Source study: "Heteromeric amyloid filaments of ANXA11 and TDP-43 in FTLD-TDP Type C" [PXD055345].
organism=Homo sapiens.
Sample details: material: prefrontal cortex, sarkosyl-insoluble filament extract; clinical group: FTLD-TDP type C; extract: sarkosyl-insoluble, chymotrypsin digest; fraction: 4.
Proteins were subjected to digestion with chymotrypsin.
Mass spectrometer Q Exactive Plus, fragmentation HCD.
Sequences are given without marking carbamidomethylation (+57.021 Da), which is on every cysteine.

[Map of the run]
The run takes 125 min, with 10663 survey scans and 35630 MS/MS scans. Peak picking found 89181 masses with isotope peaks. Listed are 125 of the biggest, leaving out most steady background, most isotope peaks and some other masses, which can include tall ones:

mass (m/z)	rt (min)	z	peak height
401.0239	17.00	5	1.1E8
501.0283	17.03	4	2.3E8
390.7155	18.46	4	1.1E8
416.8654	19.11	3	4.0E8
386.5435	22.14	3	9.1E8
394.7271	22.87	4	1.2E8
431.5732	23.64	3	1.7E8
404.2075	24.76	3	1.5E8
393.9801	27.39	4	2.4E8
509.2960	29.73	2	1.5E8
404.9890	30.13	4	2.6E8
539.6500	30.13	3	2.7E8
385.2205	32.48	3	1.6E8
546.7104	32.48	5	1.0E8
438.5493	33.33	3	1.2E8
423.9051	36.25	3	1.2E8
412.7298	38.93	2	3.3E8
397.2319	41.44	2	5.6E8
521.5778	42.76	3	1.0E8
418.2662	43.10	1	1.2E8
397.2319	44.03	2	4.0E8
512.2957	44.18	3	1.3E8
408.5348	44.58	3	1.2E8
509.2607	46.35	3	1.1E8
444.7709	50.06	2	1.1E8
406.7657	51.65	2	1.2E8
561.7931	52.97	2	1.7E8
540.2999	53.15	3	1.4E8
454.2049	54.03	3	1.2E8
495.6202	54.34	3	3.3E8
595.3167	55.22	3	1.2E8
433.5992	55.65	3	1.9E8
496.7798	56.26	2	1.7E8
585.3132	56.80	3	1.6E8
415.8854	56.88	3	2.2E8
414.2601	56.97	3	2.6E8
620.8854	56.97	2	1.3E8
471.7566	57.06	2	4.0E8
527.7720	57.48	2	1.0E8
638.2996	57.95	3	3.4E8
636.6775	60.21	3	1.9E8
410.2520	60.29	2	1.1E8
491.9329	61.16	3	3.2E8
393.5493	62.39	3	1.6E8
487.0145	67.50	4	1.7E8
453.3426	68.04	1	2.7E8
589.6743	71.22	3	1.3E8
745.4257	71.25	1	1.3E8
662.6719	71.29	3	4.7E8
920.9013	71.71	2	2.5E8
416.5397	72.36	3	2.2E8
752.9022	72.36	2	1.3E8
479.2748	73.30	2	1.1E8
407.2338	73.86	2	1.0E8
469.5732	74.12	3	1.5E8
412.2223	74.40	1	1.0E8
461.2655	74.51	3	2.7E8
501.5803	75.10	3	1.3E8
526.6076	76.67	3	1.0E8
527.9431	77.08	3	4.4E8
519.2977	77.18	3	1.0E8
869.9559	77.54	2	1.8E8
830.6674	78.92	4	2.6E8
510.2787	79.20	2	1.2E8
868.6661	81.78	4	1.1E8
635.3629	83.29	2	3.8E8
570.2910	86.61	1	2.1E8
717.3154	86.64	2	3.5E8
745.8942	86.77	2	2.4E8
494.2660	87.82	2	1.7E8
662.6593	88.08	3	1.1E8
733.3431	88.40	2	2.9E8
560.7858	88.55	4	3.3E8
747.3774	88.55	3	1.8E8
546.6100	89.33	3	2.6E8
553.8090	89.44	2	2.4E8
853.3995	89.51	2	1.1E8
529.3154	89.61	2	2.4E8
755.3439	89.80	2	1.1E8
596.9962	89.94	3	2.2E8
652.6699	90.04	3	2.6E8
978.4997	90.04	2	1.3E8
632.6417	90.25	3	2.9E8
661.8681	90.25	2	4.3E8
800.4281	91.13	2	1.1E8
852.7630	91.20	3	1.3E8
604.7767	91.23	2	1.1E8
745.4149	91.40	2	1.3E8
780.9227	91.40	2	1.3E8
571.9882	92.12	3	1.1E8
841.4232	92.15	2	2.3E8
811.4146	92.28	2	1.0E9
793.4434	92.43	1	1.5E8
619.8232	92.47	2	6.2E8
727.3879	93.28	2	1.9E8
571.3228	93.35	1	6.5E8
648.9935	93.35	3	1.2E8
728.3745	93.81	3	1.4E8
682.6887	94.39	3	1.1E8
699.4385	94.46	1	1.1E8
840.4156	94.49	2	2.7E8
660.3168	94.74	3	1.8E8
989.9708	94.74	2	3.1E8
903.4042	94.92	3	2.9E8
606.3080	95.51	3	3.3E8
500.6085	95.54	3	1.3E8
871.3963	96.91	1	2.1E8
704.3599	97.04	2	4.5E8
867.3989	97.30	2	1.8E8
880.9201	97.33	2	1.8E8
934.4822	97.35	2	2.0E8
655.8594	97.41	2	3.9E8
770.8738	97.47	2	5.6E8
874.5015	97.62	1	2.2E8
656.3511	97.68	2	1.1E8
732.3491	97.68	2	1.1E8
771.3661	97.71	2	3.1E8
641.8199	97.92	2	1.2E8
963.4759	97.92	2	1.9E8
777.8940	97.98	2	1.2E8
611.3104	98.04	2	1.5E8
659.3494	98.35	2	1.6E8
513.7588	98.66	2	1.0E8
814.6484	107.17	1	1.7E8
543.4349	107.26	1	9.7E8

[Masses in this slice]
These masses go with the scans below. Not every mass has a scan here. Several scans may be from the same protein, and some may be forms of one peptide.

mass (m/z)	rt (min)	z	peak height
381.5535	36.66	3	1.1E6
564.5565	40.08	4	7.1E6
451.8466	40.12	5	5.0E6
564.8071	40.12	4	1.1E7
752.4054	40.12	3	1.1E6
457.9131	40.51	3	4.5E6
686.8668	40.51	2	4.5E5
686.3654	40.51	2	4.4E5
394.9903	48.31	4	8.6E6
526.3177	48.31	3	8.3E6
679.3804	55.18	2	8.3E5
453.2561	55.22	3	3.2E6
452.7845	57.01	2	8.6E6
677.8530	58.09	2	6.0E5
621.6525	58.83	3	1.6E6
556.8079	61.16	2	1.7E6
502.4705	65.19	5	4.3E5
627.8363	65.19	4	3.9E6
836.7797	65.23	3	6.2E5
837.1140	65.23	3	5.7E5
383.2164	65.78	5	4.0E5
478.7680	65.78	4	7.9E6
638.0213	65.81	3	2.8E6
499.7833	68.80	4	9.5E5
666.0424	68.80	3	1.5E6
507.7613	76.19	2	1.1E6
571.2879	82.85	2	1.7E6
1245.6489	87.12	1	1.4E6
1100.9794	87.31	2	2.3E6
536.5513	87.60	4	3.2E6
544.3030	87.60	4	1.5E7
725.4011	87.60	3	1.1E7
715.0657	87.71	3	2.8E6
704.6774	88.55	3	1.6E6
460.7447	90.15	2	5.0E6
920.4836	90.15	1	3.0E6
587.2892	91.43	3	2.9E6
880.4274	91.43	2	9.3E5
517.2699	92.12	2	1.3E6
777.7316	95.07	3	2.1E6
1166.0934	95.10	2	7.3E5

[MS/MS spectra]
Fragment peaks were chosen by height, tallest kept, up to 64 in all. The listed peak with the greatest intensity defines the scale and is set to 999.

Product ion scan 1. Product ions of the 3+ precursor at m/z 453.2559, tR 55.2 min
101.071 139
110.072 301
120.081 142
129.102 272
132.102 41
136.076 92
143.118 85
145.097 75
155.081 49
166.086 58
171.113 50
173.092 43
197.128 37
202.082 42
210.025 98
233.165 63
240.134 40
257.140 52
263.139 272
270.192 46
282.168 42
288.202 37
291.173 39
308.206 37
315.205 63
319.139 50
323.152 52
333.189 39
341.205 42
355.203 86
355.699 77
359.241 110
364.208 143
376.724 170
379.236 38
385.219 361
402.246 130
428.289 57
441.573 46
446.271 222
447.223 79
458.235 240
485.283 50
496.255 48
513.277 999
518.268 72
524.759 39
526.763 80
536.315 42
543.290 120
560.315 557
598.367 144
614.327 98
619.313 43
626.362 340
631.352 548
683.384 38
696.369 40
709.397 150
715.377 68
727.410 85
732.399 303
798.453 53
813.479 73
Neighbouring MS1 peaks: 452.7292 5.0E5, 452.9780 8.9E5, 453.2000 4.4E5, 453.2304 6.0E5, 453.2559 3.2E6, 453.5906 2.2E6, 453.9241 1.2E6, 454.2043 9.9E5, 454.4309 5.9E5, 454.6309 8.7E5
Marked peaks: y(1) +L 132.102; y(2) +R 288.202; y(3) +A 359.241; y(4) +S 446.271; y(5) +N 560.315; y(6) +A 631.352; y(7) +T 732.399; b(2) +RL 270.192; b(3) +D 385.219; b(4) +Q 513.277; b(4)^2 257.140; b(5) +L 626.362; b(6) +T 727.410; b(6)^2 364.208; b(7) +A 798.453; y(5)-17 543.290; y(6)-17 614.327; y(7)-17 715.377; b(4)-17 496.255; b(6)-18 709.397; b(6)-18^2 355.203; b(6)-17^2 355.699; a(4) 485.283; a(5) 598.367; int. TA-28 145.097; int. TA-18 155.081; int. TA 173.092; int. NS 202.082; imm(Q) 101.071
Suggested sequence: RLDQLTANSARL [99%]

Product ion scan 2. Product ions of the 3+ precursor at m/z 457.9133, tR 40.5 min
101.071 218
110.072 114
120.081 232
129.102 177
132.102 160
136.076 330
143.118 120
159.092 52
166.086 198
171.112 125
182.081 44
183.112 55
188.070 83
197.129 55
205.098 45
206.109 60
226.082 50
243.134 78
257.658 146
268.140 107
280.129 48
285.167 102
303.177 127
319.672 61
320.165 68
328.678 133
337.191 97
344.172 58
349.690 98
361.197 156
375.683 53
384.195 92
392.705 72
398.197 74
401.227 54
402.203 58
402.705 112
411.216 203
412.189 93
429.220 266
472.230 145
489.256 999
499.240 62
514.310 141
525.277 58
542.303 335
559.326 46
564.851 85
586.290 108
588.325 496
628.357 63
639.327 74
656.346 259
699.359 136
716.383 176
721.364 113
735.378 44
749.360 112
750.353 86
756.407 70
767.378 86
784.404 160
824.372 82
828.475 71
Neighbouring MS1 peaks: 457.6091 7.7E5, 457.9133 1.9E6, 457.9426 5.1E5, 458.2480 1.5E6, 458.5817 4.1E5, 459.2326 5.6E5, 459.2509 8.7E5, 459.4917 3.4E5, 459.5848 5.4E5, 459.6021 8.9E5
Marked peaks: y(1) +W 205.098; y(2) +R 361.197; y(3) +Q 489.256; y(4) +V 588.325; y(5) +Q 716.383; b(2) +QR 285.167; b(4) +GS 429.220; b(5) +L 542.303; b(6) +N 656.346; b(6)^2 328.678; b(7) +Q 784.404; b(7)^2 392.705; y(2)-17 344.172; y(3)-17 472.230; y(5)-17 699.359; b(2)-17 268.140; b(4)-17 412.189; b(4)-18^2 206.109; b(5)-17 525.277; b(6)-17 639.327; b(6)-18^2 319.672; b(6)-17^2 320.165; b(7)-17 767.378; b(7)-17^2 384.195; a(1) 101.071; a(4) 401.227; a(5) 514.310; a(7) 756.407; imm(W) 159.092
Suggested sequence: QRGSLNQVQRW [99%]

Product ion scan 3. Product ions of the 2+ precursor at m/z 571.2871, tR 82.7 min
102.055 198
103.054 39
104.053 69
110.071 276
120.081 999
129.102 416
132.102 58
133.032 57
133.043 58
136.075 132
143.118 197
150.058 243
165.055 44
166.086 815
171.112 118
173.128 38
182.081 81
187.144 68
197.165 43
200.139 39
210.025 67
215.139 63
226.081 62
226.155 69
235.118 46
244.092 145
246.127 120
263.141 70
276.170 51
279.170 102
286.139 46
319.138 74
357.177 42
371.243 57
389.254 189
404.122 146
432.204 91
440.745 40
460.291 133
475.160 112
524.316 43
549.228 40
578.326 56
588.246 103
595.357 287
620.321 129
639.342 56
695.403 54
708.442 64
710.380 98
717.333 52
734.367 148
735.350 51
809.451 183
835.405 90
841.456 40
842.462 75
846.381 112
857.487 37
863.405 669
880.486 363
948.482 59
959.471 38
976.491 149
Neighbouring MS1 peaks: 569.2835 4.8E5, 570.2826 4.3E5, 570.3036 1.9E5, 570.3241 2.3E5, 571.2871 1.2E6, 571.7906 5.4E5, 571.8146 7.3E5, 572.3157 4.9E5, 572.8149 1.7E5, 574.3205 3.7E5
Marked peaks: y(1) +F 166.086; y(2) +I 279.170; b(2) +KF 276.170; b(3) +I 389.254; b(4) +A 460.291; b(5) +C 620.321; b(6) +N 734.367; b(7) +E 863.405; b(7)^2 432.204; b(8) +I 976.491; b(3)-18 371.243; b(6)-17 717.333; b(7)-17 846.381; b(8)-17 959.471; int. NE-18 226.081; int. NE 244.092; int. NEI 357.177; int. CNE 404.122; int. ACNE 475.160; imm(E) 102.055; imm(F) 120.081; imm(C(cam)) 133.043
Suggested sequence: KFIACNEIF [99%]

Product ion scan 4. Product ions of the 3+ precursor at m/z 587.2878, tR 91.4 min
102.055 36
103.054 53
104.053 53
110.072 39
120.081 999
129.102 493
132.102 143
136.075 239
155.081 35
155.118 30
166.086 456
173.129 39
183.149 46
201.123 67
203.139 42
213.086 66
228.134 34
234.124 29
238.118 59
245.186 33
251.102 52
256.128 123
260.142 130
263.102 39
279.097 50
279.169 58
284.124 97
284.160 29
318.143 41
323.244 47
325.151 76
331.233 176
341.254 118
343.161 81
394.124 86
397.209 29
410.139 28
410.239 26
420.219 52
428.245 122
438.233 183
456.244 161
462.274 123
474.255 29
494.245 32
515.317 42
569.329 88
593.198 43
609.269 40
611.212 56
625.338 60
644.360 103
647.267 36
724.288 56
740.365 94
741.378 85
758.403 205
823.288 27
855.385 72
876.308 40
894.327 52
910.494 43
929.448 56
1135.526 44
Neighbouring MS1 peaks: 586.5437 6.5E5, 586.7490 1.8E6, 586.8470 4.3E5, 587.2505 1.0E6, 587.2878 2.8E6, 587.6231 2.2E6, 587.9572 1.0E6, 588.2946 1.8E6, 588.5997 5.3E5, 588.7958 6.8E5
Marked peaks: y(1) +L 132.102; y(2) +A 203.139; y(3) +K 331.233; y(4) +M 462.274; y(5) +Y 625.338; y(6) +D 740.365; y(7) +D 855.385; b(3) +KLV 341.254; b(5) +SS 515.317; b(6) +E 644.360; b(7) +N 758.403; b(10) +FDD 1135.526; b(3)-18 323.244; b(7)-17 741.378; int. DY-28 251.102; int. MK 260.142; int. FD 263.102; int. DY 279.097; int. DDY 394.124; int. DYM 410.139; int. YMKA 494.245; imm(E) 102.055; imm(M) 104.053; imm(F) 120.081; imm(Y) 136.075
Suggested sequence: KLVSSENFDDYMKAL [99%]

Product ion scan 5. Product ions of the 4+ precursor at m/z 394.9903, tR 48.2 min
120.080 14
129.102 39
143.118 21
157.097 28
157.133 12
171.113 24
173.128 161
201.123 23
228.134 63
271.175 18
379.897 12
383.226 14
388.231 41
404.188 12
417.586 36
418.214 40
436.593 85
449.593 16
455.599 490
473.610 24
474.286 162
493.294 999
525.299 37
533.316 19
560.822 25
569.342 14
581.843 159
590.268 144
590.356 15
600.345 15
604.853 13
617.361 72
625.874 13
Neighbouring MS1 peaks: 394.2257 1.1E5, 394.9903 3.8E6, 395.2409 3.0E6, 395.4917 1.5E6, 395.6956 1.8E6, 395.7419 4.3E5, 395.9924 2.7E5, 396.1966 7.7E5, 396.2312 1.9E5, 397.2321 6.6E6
Marked peaks: y(6) 600.345; y(11)^2 590.356; y(12)^2 +A 625.874; y(12)^3 417.586; y(14)^3 +GL 474.286; y(15)^3 +G 493.294; b(2) +VG 157.097; y(2)-17 271.175; y(10)-17^2 533.316; y(11)-17^2 581.843; y(12)-17^2 617.361; a(2) 129.102; int. GL-28 143.118; int. GL 171.113; int. GGL 228.134
Suggested sequence: VGGLAPGRRLGPGTRL [85%]; alternatively another sequence or form [15%]

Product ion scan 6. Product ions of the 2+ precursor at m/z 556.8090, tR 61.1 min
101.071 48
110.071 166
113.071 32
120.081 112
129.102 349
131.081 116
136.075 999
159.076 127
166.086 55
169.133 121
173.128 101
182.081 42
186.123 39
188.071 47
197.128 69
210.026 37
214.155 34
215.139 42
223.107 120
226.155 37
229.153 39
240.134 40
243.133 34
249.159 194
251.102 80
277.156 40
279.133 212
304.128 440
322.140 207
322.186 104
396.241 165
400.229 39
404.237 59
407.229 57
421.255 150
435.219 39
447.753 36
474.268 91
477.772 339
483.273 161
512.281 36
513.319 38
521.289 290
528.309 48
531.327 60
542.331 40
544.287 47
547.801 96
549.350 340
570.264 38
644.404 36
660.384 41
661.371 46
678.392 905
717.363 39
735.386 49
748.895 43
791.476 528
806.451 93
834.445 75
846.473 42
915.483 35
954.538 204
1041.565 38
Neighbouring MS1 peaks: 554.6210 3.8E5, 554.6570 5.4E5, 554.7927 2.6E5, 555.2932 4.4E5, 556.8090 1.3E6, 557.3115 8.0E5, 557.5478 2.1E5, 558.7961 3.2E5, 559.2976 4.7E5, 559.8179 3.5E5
Marked peaks: y(1) +F 166.086; y(2) +R 322.186; y(3) +V 421.255; y(4) +K 549.350; y(5) +E 678.392; y(6) +I 791.476; y(6)^2 396.241; y(7) +Y 954.538; y(7)^2 477.772; y(8) +S 1041.565; y(8)^2 521.289; b(2) +AS 159.076; b(3) +Y 322.140; b(4) +I 435.219; b(8)^2 474.268; y(5)-18 660.384; y(5)-17 661.371; y(8)-18^2 512.281; b(3)-18 304.128; a(2) 131.081; a(4) 407.229; precursor-18^2 547.801; int. IE-28 215.139; int. SY-28 223.107; int. IE 243.133; int. YI-28 249.159; int. SY 251.102; int. YI 277.156; imm(F) 120.081; imm(Y) 136.075
Suggested sequence: ASYIEKVRF [99%]

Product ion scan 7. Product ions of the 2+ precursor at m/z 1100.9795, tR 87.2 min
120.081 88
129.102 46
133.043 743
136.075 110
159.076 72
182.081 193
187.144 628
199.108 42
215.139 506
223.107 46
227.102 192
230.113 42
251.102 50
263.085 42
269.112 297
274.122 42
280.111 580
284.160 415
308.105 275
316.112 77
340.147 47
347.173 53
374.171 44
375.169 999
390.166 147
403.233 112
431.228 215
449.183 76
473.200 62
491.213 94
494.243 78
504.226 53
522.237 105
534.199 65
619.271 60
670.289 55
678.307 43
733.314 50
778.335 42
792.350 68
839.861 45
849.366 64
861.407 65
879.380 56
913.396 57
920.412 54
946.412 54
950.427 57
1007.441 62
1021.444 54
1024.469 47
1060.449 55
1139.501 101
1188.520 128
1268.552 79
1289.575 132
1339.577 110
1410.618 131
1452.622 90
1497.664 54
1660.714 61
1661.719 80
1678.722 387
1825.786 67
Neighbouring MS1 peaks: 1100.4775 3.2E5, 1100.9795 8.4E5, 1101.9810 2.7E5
Marked peaks: y(1) +Y 182.081; y(2) +S 269.112; y(3) +A 340.147; y(8) 946.412; y(9) +N 1060.449; y(11) +GA 1188.520; y(13) +YT 1452.622; y(15) +PE 1678.722; y(15)^2 839.861; y(16) +F 1825.786; y(16)^2 913.396; b(2) +TI 215.139; b(3) +C 375.169; b(4) +F 522.237; b(14) 1660.714; y(2)-18 251.102; b(4)-18 504.226; a(2) 187.144; a(3) 347.173; a(4) 494.243; int. TG 159.076; int. PE-28 199.108; int. PE 227.102; int. TGA 230.113; int. IC 274.122; int. CF-28 280.111; int. CF 308.105; int. DEA 316.112; int. FPE 374.171; int. PEY 390.166; int. PEYT 491.213; int. CFPE 534.199; int. PEYTGA 619.271; imm(F) 120.081; imm(C(cam)) 133.043; imm(Y) 136.075; b(14)+i 1661.719
Suggested sequence: TICFPEYTGANKYDEAASY picked at isotope +1 [99%]

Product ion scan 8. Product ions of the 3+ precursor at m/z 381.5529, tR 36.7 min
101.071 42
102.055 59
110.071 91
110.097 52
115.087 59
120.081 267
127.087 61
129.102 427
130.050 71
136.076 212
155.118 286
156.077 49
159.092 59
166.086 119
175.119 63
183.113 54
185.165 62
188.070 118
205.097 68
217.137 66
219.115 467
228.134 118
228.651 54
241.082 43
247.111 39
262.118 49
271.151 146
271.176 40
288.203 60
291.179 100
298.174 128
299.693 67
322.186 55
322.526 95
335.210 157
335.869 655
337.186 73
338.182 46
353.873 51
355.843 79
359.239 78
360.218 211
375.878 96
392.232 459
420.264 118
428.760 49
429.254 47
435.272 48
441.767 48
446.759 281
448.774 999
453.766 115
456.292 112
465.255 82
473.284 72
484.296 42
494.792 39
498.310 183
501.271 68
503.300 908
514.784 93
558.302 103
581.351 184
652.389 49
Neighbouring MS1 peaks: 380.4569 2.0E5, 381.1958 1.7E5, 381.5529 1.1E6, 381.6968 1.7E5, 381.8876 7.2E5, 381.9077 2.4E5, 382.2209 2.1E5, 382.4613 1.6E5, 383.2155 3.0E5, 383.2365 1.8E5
Marked peaks: y(2) +RL 288.203; y(5)^2 +PGR 299.693; y(6)^2 +A 335.210; y(8)^2 +GL 420.264; y(9)^2 +G 448.774; y(10)^2 +V 498.310; b(2) +M[Oxidation]V 247.111; y(2)-17 271.176; y(4)-17 484.296; y(5)-17 581.351; y(5)-17^2 291.179; y(6)-17 652.389; b(2)-64 183.113; a(2) 219.115; precursor-64^3 360.218; precursor-17^3 375.878; int. GGL 228.134
Suggested sequence: M[Oxidation]VGGLAPGRRL [99%]

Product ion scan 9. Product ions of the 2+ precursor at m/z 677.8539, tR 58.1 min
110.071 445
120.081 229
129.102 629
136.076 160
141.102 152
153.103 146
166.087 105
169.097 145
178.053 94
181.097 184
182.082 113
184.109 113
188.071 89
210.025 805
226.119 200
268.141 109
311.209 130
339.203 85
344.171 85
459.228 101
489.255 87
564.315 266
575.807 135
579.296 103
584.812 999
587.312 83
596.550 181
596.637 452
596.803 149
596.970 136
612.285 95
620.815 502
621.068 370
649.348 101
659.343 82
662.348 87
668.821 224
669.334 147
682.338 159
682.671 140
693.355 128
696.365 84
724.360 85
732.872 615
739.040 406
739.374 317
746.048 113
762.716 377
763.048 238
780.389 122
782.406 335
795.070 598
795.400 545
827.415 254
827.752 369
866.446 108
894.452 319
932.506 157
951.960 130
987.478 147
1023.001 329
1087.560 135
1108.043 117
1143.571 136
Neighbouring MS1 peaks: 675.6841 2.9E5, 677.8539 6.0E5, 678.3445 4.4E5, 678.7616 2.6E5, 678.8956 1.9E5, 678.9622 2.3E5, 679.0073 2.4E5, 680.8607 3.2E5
Marked peaks: y(3) +QRW 489.255; y(9) 1087.560; b(2) +[Gln->pyro-Glu]-QR 268.141; b(8) 866.446; b(10)^2 +QR 575.807; y(2)-17 344.171; precursor-17^2 669.334
Suggested sequence: [Gln->pyro-Glu]-QRGSLNQVQRW [90%]

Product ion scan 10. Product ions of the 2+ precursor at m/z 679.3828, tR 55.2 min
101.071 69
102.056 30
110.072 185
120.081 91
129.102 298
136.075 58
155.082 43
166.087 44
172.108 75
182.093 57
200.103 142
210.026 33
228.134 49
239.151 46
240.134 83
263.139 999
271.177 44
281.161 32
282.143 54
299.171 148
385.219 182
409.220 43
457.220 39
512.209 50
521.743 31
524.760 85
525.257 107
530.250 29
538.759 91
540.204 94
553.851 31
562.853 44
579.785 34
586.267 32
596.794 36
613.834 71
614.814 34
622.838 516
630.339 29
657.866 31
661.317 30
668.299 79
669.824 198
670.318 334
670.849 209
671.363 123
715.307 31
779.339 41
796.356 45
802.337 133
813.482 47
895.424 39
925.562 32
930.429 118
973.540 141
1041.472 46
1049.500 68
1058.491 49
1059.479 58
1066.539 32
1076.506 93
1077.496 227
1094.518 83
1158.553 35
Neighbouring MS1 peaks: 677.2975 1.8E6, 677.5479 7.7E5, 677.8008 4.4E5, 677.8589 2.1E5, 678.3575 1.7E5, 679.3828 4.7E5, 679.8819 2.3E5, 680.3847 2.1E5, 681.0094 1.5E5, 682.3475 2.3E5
Marked peaks: -
Suggested sequence: not identified

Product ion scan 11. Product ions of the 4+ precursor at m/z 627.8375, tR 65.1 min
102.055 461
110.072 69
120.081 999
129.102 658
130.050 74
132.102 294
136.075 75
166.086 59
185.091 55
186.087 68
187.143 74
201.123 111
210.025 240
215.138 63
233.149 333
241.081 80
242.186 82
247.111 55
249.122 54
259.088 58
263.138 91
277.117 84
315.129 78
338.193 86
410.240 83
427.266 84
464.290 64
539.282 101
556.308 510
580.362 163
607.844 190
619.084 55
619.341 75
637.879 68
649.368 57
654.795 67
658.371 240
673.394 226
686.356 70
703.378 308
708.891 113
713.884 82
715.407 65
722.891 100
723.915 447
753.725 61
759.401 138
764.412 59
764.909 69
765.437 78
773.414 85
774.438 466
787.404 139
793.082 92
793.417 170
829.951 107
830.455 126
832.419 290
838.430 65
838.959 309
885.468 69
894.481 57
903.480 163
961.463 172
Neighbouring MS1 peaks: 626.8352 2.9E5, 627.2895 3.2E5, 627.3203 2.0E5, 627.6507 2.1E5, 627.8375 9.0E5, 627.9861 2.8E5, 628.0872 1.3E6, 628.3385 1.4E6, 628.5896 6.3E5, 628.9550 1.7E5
Marked peaks: y(1) +L 132.102; y(2) +T 233.149; y(10)^2 580.362; y(11)^2 +D 637.879; y(12)^2 +A 673.394; y(13)^2 +T 723.915; y(14)^2 +T 774.438; y(15)^2 +E 838.959; y(16)^2 +E 903.480; b(2) +KL 242.186; b(4) +GQ 427.266; b(5) +E 556.308; b(6) +F 703.378; b(7) +E 832.419; b(8) +E 961.463; b(20)^3 759.401; b(21)^3 +T 793.082; y(2)-18 215.138; y(13)-17^2 715.407; y(14)-18^2 765.437; y(15)-18^2 829.951; y(15)-17^2 830.455; y(16)-18^2 894.481; b(4)-17 410.240; b(5)-17 539.282; b(6)-17 686.356; int. GQ 186.087; int. SI 201.123; int. EF-28 249.122; int. EF 277.117; int. GQE 315.129; imm(E) 102.055; imm(F) 120.081; b(21)^3+i 793.417
Suggested sequence: KLGQEFEETTADNRKTKSIVTL [99%]

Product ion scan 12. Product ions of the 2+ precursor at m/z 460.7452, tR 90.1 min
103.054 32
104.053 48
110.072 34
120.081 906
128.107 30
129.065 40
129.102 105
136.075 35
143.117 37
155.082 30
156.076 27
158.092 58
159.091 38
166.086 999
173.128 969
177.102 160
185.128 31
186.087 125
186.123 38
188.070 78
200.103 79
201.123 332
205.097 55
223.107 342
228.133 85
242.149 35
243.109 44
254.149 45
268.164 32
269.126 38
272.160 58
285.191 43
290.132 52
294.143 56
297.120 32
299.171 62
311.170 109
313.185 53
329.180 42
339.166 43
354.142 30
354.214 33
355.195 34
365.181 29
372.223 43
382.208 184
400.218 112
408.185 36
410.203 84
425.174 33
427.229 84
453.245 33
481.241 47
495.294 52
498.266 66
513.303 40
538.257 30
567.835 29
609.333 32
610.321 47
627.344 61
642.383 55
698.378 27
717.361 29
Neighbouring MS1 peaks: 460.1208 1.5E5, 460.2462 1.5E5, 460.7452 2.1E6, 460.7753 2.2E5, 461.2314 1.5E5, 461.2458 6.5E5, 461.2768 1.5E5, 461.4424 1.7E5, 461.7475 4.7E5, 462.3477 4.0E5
Marked peaks: y(1) +F 166.086; y(2) +G 223.107; y(3) +A 294.143; y(4) +N 408.185; b(2) +SL 201.123; b(3) +A 272.160; b(4) +G 329.180; b(5) +A 400.218; b(6) +L 513.303; b(7) +N 627.344; b(8) +A 698.378; y(2)-18 205.097; b(3)-18 254.149; b(4)-18 311.170; b(5)-18 382.208; b(6)-18 495.294; b(7)-18 609.333; b(7)-17 610.321; a(2) 173.128; a(5) 372.223; int. AG 129.065; int. NA-28 158.092; int. LA 185.128; int. NA 186.087; int. AGA 200.103; int. LN 228.133; int. LAG 242.149; int. NAG 243.109; int. ALN 299.171; int. LAGA 313.185; imm(F) 120.081
Suggested sequence: SLAGALNAGF [99%]

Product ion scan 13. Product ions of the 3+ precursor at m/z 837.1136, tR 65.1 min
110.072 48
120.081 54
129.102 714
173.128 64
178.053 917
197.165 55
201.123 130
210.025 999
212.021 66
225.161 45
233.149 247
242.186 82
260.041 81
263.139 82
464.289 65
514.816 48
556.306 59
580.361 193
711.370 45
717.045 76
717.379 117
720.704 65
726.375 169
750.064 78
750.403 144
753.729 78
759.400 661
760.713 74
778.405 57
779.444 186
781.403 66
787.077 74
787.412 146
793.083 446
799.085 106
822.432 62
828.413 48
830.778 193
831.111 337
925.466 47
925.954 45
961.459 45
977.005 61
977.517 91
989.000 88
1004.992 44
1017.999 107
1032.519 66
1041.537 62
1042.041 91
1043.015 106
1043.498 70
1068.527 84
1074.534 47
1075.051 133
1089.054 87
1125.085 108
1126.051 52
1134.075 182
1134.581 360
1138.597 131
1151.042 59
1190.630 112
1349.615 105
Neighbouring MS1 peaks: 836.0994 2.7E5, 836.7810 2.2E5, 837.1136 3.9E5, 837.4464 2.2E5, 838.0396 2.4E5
Marked peaks: y(2) +TL 233.149; y(10)^2 580.361; y(17)^2 977.005; y(18)^2 +E 1041.537; y(20)^2 +GQ 1134.075; y(21)^2 +L 1190.630; b(2) +KL 242.186; b(5) +GQE 556.306; b(8) +FEE 961.459; b(12) 1349.615; b(17)^2 989.000; b(18)^2 +S 1032.519; b(19)^2 +I 1089.054; b(20)^2 +V 1138.597; b(2)-17 225.161; precursor-18^3 830.778; precursor-17^3 831.111; imm(F) 120.081; y(18)^2+i 1042.041; y(20)^2+i 1134.581
Suggested sequence: KLGQEFEETTADNRKTKSIVTL picked at isotope +1 [90%]

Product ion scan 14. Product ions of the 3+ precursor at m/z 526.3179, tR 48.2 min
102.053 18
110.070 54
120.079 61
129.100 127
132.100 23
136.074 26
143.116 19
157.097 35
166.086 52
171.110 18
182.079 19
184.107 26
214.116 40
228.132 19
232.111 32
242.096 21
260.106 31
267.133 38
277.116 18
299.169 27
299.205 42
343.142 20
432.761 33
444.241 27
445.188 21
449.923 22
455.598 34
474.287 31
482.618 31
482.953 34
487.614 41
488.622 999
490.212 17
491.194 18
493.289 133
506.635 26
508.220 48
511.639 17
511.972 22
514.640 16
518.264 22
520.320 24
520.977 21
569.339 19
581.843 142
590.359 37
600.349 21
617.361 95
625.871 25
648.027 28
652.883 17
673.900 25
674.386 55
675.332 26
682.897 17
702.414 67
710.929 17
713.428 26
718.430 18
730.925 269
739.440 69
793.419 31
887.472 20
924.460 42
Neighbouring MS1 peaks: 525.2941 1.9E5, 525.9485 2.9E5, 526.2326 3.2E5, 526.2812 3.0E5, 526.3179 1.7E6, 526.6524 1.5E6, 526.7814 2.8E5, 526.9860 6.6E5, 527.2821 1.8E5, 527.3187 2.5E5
The same neutral mass as scan 5, in a different charge state and at about the same time. The peaks in common include scan 5's b(2), y(6), y(11)^2, y(12)^2 and y(14)^3.
Marked peaks: y(1) +L 132.100; y(6) 600.349; y(7) +L 713.428; y(11)^2 590.359; y(12)^2 +A 625.871; y(14)^2 +GL 710.929; y(14)^3 474.287; y(15)^2 +G 739.440; b(2) +VG 157.097; b(3) +G 214.116; b(9)^2 432.761; y(11)-17^2 581.843; y(12)-17^2 617.361; y(13)-17^2 673.900; y(14)-17^2 702.414; y(15)-17^2 730.925; a(2) 129.100; precursor-18^3 520.320; int. GGL 228.132; int. GGLA 299.169
Suggested sequence: VGGLAPGRRLGPGTRL [99%]

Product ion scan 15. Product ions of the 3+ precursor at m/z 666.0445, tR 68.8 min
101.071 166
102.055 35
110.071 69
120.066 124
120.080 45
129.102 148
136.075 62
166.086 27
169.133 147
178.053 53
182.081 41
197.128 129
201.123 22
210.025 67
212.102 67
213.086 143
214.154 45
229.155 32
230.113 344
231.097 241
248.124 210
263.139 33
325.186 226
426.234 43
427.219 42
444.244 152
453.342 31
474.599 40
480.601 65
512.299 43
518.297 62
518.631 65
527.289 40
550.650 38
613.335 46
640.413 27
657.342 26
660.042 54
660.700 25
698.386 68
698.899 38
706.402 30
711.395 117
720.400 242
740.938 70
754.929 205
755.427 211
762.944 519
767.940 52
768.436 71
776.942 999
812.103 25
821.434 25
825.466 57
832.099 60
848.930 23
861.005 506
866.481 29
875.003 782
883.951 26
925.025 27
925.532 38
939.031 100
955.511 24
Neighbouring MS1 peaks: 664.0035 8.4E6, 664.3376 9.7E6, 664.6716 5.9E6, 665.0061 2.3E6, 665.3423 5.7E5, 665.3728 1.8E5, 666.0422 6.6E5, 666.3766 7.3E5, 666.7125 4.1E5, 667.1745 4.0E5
Marked peaks: y(1) +T 120.066; y(2) +Q 248.124; y(4) +PV 444.244; b(5) 640.413; b(8) +GEE 955.511; b(10)^2 +NR 613.335; b(12)^2 +IT 720.400; b(13)^2 +I 776.942; b(14)^2 +P 825.466; b(15)^2 +V 875.003; b(16)^2 +Q 939.031; y(1)-18 102.055; y(2)-18 230.113; y(2)-17 231.097; y(4)-18 426.234; y(4)-17 427.219; y(9)-18^2 512.299; b(12)-18^2 711.395; b(13)-18^2 767.940; b(13)-17^2 768.436; b(15)-17^2 866.481; precursor-18^3 660.042; int. PV-28 169.133; int. PV 197.128; int. PVQ 325.186; imm(Q) 101.071
Suggested sequence: RKLLEGEENRITIPVQT [99%]

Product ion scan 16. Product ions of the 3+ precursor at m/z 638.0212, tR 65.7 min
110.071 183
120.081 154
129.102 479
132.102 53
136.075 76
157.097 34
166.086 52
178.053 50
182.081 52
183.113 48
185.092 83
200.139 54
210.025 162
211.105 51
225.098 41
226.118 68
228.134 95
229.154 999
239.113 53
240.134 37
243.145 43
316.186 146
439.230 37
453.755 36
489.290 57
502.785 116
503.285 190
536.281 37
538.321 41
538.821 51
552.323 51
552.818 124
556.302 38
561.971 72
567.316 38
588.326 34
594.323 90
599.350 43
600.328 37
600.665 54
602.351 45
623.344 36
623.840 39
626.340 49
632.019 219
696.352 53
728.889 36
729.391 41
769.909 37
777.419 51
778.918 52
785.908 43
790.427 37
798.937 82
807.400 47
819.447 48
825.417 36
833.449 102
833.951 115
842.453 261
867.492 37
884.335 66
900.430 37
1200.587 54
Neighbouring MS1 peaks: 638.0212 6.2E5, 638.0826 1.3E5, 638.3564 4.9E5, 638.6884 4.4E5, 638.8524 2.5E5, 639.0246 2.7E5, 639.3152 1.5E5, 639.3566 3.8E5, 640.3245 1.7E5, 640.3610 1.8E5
Marked peaks: y(1) +L 132.102; y(2) +P 229.154; y(3) +S 316.186; y(13)^2 778.918; y(15)^3 +NK 600.328; b(2) +LN 228.134; b(5) +KKD 599.350; b(10)^2 623.344; b(13)^2 +ITH 798.937; b(14)^2 +S 842.453; y(5)-18 536.281; y(8)-18^2 453.755; y(13)-18^2 769.909; b(2)-17 211.105; b(13)-17^2 790.427; b(14)-18^2 833.449; a(2) 200.139; precursor-18^3 632.019; int. SP-28 157.097; int. SP 185.092; int. HS 225.098; int. TH 239.113; int. NK 243.145; int. ITHS 439.230; imm(H) 110.071; imm(F) 120.081; y(15)^3+i 600.665; b(10)^2+i 623.840; b(14)-18^2+i 833.951
Suggested sequence: LNKKDLFEEKITHSPL [90%]

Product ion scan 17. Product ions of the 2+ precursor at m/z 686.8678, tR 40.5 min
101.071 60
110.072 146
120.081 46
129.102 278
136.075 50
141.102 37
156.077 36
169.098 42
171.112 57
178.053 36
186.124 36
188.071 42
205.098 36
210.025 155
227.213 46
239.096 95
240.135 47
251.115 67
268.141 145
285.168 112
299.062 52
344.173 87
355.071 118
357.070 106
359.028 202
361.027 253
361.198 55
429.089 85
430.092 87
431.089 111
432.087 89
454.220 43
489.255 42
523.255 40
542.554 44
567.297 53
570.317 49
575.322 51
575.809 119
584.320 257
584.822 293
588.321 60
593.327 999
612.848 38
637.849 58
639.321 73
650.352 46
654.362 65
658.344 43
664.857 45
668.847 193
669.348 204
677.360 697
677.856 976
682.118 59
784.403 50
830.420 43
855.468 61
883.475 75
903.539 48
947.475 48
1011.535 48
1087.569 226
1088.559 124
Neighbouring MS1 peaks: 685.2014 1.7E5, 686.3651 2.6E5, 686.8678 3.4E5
Marked peaks: y(1) +W 205.098; y(2) +R 361.198; y(3) +Q 489.255; y(4) +V 588.321; y(6) +NQ 830.420; y(9) +GSL 1087.569; b(2) +QR 285.168; b(7) 784.403; b(8) +V 883.475; b(9) +Q 1011.535; b(10)^2 +R 584.320; y(2)-17 344.173; y(4)-18 570.317; b(2)-17 268.141; b(6)-17 639.321; b(10)-18^2 575.322; b(10)-17^2 575.809; a(1) 101.071; precursor-18^2 677.360; precursor-17^2 677.856; b(10)^2+i 584.822
Suggested sequence: QRGSLNQVQRW picked at isotope +1 [99%]

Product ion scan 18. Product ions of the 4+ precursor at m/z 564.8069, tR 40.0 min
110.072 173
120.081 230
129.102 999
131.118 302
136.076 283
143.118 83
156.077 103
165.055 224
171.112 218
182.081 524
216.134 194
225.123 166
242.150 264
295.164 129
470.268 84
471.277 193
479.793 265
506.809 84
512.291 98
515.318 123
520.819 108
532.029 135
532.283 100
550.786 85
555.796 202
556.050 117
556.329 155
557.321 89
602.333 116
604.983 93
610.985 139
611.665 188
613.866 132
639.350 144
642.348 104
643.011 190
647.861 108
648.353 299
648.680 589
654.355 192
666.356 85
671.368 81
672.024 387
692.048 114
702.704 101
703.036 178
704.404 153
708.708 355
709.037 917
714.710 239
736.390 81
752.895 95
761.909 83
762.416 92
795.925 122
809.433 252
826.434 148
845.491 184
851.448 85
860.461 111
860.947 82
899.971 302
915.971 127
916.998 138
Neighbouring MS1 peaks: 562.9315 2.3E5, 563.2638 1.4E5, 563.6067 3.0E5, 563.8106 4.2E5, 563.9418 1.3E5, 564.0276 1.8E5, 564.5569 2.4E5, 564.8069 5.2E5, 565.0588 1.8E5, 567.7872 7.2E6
Marked peaks: y(1) +Y 182.081; y(2) +I 295.164; y(10)^2 647.861; y(11)^2 +L 704.404; y(12)^2 +D 761.909; y(13)^2 +E 826.434; y(14)^2 +F 899.971; y(15)^3 +K 643.011; y(16)^3 +S 672.024; y(17)^3 +Q 714.710; b(2) +IQ 242.150; b(16)^3 654.355; b(17)^3 +I 692.048; y(10)-17^2 639.350; b(2)-17 225.123; b(11)-18^2 671.368; imm(F) 120.081; imm(Y) 136.076; y(12)^2+i 762.416
Suggested sequence: IQSKFEDLNKRKDTKEIY picked at isotope +1 [99%]

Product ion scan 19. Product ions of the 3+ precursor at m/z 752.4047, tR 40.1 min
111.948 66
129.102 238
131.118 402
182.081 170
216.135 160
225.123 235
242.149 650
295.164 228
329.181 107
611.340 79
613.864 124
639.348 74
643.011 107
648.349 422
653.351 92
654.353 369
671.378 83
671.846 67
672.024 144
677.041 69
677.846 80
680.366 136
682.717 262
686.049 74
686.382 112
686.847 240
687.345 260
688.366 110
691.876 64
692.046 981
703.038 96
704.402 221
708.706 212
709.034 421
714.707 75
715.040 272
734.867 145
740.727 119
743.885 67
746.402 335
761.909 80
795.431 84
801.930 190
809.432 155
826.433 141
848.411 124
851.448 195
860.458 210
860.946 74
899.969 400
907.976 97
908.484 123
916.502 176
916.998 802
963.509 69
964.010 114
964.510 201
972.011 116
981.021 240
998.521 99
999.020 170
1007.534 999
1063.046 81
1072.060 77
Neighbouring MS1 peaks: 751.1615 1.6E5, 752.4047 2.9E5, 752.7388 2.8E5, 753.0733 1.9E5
Marked peaks: y(1) +Y 182.081; y(2) +I 295.164; y(5) +TKE 653.351; y(11)^2 704.402; y(12)^2 +D 761.909; y(13)^2 +E 826.433; y(14)^2 +F 899.969; y(15)^2 +K 964.010; y(15)^3 643.011; y(16)^2 +S 1007.534; y(16)^3 672.024; y(17)^3 +Q 714.707; b(2) +IQ 242.149; b(3) +S 329.181; b(7) 848.411; b(11)^2 680.366; b(13)^2 +KD 801.930; b(15)^2 +TK 916.502; b(16)^2 +E 981.021; y(10)-17^2 639.348; y(16)-18^2 998.521; y(16)-17^2 999.020; y(17)-17^2 1063.046; b(2)-17 225.123; b(15)-17^2 907.976; b(16)-18^2 972.011; precursor-18^3 746.402; int. SK 216.135; b(15)-17^2+i 908.484; y(15)^2+i 964.510
Suggested sequence: IQSKFEDLNKRKDTKEIY [99%]

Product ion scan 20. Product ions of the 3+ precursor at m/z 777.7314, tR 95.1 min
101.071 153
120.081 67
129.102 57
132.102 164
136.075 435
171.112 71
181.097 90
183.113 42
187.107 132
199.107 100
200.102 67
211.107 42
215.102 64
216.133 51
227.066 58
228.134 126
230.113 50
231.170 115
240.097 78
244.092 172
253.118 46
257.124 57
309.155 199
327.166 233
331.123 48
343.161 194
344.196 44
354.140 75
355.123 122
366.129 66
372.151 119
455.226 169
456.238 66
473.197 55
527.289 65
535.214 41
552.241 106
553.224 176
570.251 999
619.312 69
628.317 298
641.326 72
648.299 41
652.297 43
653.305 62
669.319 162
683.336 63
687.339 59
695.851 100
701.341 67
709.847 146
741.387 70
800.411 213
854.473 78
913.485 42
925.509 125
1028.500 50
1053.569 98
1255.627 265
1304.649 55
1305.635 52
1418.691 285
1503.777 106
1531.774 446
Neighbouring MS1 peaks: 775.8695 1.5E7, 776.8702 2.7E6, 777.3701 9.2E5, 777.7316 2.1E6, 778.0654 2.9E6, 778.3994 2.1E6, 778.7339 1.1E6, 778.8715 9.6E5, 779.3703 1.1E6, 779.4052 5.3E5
Marked peaks: y(1) +L 132.102; y(2) +V 231.170; y(7) 800.411; b(2) +LN 228.134; b(3) +D 343.161; b(6) +LER 741.387; b(7) +I 854.473; b(8) +A 925.509; b(9) +Q 1053.569; b(9)^2 527.289; b(11) +SD 1255.627; b(11)^2 628.317; b(12) +Y 1418.691; b(12)^2 709.847; b(13) +I 1531.774; b(2)-17 211.107; b(11)-18^2 619.312; b(12)-17^2 701.341; a(13) 1503.777; int. PT-28 171.112; int. PT-18 181.097; int. DV-28 187.107; int. PT 199.107; int. AQ 200.102; int. DV 215.102; int. TQ 230.113; int. QD 244.092; int. QQ 257.124; int. PTQ-18 309.155; int. PTQ 327.166; int. QSD 331.123; int. SDY 366.129; int. QQD 372.151; int. PTQQ 455.226; int. TQQD 473.197; int. PTQQD 570.251; int. PTQQDV 669.319; imm(Q) 101.071; imm(Y) 136.075
Suggested sequence: LNDLERIAQSDYIPTQQDVL [99%]

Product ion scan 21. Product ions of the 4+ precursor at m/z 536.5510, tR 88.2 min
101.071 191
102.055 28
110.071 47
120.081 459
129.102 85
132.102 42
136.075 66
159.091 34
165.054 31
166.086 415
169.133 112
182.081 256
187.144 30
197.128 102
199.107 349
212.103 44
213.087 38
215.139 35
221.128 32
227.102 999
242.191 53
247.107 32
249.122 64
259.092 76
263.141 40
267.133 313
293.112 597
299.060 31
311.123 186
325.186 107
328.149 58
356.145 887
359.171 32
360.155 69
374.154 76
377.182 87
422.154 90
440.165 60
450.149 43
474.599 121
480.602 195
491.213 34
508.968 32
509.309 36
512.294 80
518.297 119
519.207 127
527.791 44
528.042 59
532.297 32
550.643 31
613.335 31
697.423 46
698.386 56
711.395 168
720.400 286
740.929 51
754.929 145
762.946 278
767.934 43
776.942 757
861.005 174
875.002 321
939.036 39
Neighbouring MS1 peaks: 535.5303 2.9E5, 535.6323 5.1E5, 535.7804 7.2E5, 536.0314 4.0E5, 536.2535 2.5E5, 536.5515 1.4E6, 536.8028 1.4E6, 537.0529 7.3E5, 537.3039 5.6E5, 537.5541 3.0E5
Against scan 15, this peptide measures about 147.06 Da heavier. Shared peaks include that scan's b(10)^2, b(12)^2, b(13)^2, b(15)^2 and b(16)^2. Moved by the same mass: that scan's y(1) to 267.133 (y(2) here).
Marked peaks: y(1) +F 166.086; y(2) +T 267.133; b(10)^2 613.335; b(12)^2 +IT 720.400; b(12)^3 480.602; b(13)^2 +I 776.942; b(13)^3 518.297; b(14)^3 +P 550.643; b(15)^2 +V 875.002; b(16)^2 +Q 939.036; y(2)-18 249.122; y(3)-18 377.182; b(12)-18^2 711.395; b(13)-18^2 767.934; precursor-17^4 532.297; int. PVQ 325.186; imm(Q) 101.071; imm(E) 102.055; imm(F) 120.081
Suggested sequence: RKLLEGEENRITIPVQTF [90%]

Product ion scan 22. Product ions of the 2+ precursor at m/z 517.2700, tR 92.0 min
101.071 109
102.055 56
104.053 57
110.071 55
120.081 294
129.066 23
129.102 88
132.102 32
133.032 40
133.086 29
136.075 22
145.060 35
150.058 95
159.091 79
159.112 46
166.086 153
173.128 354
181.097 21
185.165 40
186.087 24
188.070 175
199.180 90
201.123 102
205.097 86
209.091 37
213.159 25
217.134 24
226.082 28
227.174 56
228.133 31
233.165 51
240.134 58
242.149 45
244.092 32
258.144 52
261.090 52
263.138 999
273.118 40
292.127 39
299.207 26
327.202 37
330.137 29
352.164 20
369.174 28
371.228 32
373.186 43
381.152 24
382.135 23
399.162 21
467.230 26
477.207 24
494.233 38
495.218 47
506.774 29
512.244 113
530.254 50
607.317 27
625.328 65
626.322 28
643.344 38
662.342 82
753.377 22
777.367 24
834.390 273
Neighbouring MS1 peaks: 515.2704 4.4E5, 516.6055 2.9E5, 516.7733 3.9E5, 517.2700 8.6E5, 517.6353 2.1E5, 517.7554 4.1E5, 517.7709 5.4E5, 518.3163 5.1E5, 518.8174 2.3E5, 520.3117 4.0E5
Marked peaks: y(1) +F 166.086; y(2) +P 263.138; b(2) +SG 145.060; b(3) +Q 273.118; b(4) +G 330.137; b(6) +SL 530.254; b(7) +L 643.344; y(3)-18 373.186; b(5)-18 399.162; b(6)-18 512.244; b(7)-18 625.328; int. GSL-18 240.134; int. GSL 258.144; int. GSLL 371.228; imm(Q) 101.071; imm(F) 120.081
Suggested sequence: SGQGSLLQPF [99%]

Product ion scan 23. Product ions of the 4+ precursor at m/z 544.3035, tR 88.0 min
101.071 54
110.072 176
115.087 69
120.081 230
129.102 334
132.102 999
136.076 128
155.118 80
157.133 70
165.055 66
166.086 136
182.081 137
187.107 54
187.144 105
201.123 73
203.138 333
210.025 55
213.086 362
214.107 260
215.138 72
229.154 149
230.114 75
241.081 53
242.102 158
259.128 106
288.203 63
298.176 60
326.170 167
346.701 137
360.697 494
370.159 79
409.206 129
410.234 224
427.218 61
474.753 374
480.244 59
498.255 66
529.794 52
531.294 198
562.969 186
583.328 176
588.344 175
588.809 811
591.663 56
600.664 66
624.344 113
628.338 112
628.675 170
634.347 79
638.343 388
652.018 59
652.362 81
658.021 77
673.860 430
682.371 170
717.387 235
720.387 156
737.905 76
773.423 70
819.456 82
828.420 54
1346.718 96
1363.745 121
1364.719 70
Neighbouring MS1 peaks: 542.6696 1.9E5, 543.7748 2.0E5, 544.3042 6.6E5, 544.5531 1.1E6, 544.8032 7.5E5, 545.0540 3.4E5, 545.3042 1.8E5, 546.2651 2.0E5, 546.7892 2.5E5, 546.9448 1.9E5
Marked peaks: y(1) +L 132.102; y(2) +A 203.138; b(5) 583.328; b(6) +H 720.387; b(6)^2 360.697; b(7) +V 819.456; b(7)^2 410.234; b(8)^2 +E 474.753; b(9)^2 +L 531.294; b(10)^2 +D 588.809; b(11)^2 +V 638.343; b(12) +A 1346.718; b(12)^2 673.860; b(13)^2 +K 737.905; b(15)^3 +PD 562.969; b(16)^3 +L 600.664; b(17)^3 +T 634.347; b(18)^3 +A 658.021; y(7)-18 682.371; int. LT-28 187.144; int. PD 213.086; int. LT 215.138; int. PDL 326.170; int. PDLT 427.218; int. PDLTA 498.255; imm(Q) 101.071; imm(H) 110.072
Suggested sequence: ARQQVHVELDVAKPDLTAAL [99%]

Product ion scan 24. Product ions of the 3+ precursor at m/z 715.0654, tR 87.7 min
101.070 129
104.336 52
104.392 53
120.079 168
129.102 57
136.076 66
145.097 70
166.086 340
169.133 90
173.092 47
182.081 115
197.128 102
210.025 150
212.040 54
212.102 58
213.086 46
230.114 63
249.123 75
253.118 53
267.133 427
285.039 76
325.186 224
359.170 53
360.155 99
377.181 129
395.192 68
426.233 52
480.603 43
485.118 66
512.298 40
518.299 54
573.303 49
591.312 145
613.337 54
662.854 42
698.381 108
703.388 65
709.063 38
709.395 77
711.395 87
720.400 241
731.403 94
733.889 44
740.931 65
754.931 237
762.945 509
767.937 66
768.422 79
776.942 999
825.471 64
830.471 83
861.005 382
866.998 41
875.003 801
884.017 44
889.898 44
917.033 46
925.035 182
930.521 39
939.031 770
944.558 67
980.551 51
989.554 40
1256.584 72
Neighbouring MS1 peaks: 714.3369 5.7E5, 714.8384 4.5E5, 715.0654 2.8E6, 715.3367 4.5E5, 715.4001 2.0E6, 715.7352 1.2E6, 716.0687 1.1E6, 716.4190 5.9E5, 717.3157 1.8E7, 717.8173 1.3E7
Same neutral mass as scan 21, in a different charge state and at about the same time. Shared peaks include scan 21's b(10)^2, b(12)^2, b(13)^2, b(15)^2, b(16)^2, y(1) and y(2).
Marked peaks: y(1) +F 166.086; y(2) +T 267.133; y(3) +Q 395.192; y(5) +PV 591.312; b(10)^2 613.337; b(12)^2 +IT 720.400; b(13)^2 +I 776.942; b(14)^2 +P 825.471; b(15)^2 +V 875.003; b(16)^2 +Q 939.031; b(17)^2 +T 989.554; y(2)-18 249.123; y(3)-18 377.181; y(5)-18 573.303; b(12)-18^2 711.395; b(13)-18^2 767.937; b(13)-17^2 768.422; b(16)-17^2 930.521; b(17)-18^2 980.551; precursor-18^3 709.063; precursor-17^3 709.395; int. PV-28 169.133; int. PV 197.128; int. QT-18 212.102; int. QT 230.114; int. PVQ 325.186; int. PVQT 426.233; imm(Q) 101.070; imm(F) 120.079
Suggested sequence: RKLLEGEENRITIPVQTF [90%]

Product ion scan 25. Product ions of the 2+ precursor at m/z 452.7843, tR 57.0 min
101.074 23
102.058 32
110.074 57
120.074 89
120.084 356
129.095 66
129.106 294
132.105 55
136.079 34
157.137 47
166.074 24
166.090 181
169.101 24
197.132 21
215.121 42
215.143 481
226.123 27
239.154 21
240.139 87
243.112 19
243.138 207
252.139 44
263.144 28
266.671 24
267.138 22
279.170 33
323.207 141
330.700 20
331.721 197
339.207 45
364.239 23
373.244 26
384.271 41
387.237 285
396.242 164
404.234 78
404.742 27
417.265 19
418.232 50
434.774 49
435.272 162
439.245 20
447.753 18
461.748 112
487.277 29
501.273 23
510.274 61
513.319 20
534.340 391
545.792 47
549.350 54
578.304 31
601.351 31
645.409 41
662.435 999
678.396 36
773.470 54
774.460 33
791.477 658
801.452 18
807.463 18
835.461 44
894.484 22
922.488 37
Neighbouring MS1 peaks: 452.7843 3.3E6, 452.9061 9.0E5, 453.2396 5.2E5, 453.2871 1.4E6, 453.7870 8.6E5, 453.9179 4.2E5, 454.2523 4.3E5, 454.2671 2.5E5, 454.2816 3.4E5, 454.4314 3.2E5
Marked peaks: y(2) +FL 279.170; y(3) +R 435.272; y(4) +V 534.340; y(5) +K 662.435; y(5)^2 331.721; y(6) +E 791.477; y(6)^2 396.242; b(6) 773.470; b(6)^2 387.237; y(5)-17 645.409; y(5)-17^2 323.207; int. KVR 384.271
Suggested sequence: IEKVRFL [99%]

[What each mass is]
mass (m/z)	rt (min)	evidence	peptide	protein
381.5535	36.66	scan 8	M[Oxidation]VGGLAPGRRL	GFAP
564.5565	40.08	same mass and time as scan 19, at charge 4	IQSKFEDLNKRKDTKEIY	GNAI2
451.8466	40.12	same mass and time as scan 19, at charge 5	IQSKFEDLNKRKDTKEIY	GNAI2
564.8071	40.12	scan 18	IQSKFEDLNKRKDTKEIY picked at isotope +1	GNAI2
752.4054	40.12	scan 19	IQSKFEDLNKRKDTKEIY	GNAI2
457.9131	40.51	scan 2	QRGSLNQVQRW	PMP2
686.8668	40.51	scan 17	QRGSLNQVQRW picked at isotope +1	PMP2
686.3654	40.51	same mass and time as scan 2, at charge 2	QRGSLNQVQRW	PMP2
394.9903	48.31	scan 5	VGGLAPGRRLGPGTRL	GFAP
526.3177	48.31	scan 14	VGGLAPGRRLGPGTRL	GFAP
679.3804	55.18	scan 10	not assigned	-
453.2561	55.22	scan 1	RLDQLTANSARL	GFAP
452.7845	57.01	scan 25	IEKVRFL	GFAP (or a close relative)
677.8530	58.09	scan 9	[Gln->pyro-Glu]-QRGSLNQVQRW	PMP2
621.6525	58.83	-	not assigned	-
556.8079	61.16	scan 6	ASYIEKVRF	GFAP
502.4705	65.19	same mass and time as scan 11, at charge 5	KLGQEFEETTADNRKTKSIVTL	PMP2
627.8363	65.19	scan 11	KLGQEFEETTADNRKTKSIVTL	PMP2
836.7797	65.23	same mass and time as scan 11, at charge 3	KLGQEFEETTADNRKTKSIVTL	PMP2
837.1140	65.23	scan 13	KLGQEFEETTADNRKTKSIVTL picked at isotope +1	PMP2
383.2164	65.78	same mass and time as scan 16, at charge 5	LNKKDLFEEKITHSPL	GNAI2
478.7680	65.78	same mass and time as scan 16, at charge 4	LNKKDLFEEKITHSPL	GNAI2
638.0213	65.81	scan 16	LNKKDLFEEKITHSPL	GNAI2
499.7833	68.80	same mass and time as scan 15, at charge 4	RKLLEGEENRITIPVQT	GFAP
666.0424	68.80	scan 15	RKLLEGEENRITIPVQT	GFAP
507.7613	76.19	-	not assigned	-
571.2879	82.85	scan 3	KFIACNEIF	TMEM33
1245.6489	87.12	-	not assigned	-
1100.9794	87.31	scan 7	TICFPEYTGANKYDEAASY picked at isotope +1	GNAI2
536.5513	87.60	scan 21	RKLLEGEENRITIPVQTF	GFAP
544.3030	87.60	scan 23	ARQQVHVELDVAKPDLTAAL	GFAP
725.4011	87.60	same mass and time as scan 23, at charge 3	ARQQVHVELDVAKPDLTAAL	GFAP
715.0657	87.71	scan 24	RKLLEGEENRITIPVQTF	GFAP
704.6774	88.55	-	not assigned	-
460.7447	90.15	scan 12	SLAGALNAGF	GFAP
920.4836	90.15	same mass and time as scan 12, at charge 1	SLAGALNAGF	GFAP
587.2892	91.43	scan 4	KLVSSENFDDYMKAL	PMP2
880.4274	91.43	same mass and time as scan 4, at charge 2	KLVSSENFDDYMKAL	PMP2
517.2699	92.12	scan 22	SGQGSLLQPF	TMEM33
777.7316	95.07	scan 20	LNDLERIAQSDYIPTQQDVL	GNAI2
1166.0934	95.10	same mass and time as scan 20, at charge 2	LNDLERIAQSDYIPTQQDVL	GNAI2

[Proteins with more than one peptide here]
- Scans 1, 5, 6, 8, 12, 14, 15, 21, 23, 24 and 25: 9 peptides of Glial fibrillary acidic protein (GFAP, P14136). These scans cover residues 21-37, 53-62, 81-90, 126-137, 216-235 and 367-384 of its 432 residues. 1 of the peptides could also come from a close relative.
- Scans 2, 4, 9, 11, 13 and 17: 3 peptides of Myelin P2 protein (PMP2, P02689). These scans cover residues 10-24 and 66-98 of its 132 residues.
- Scans 3 and 22: 2 peptides of Transmembrane protein 33 (TMEM33, P57088). These scans cover residues 158-166 and 177-186 of its 247 residues.
- Scans 7, 16, 18, 19 and 20: 4 peptides of Guanine nucleotide-binding protein G(i) subunit alpha-2 (GNAI2, P04899). These scans cover residues 157-176 and 269-321 of its 355 residues.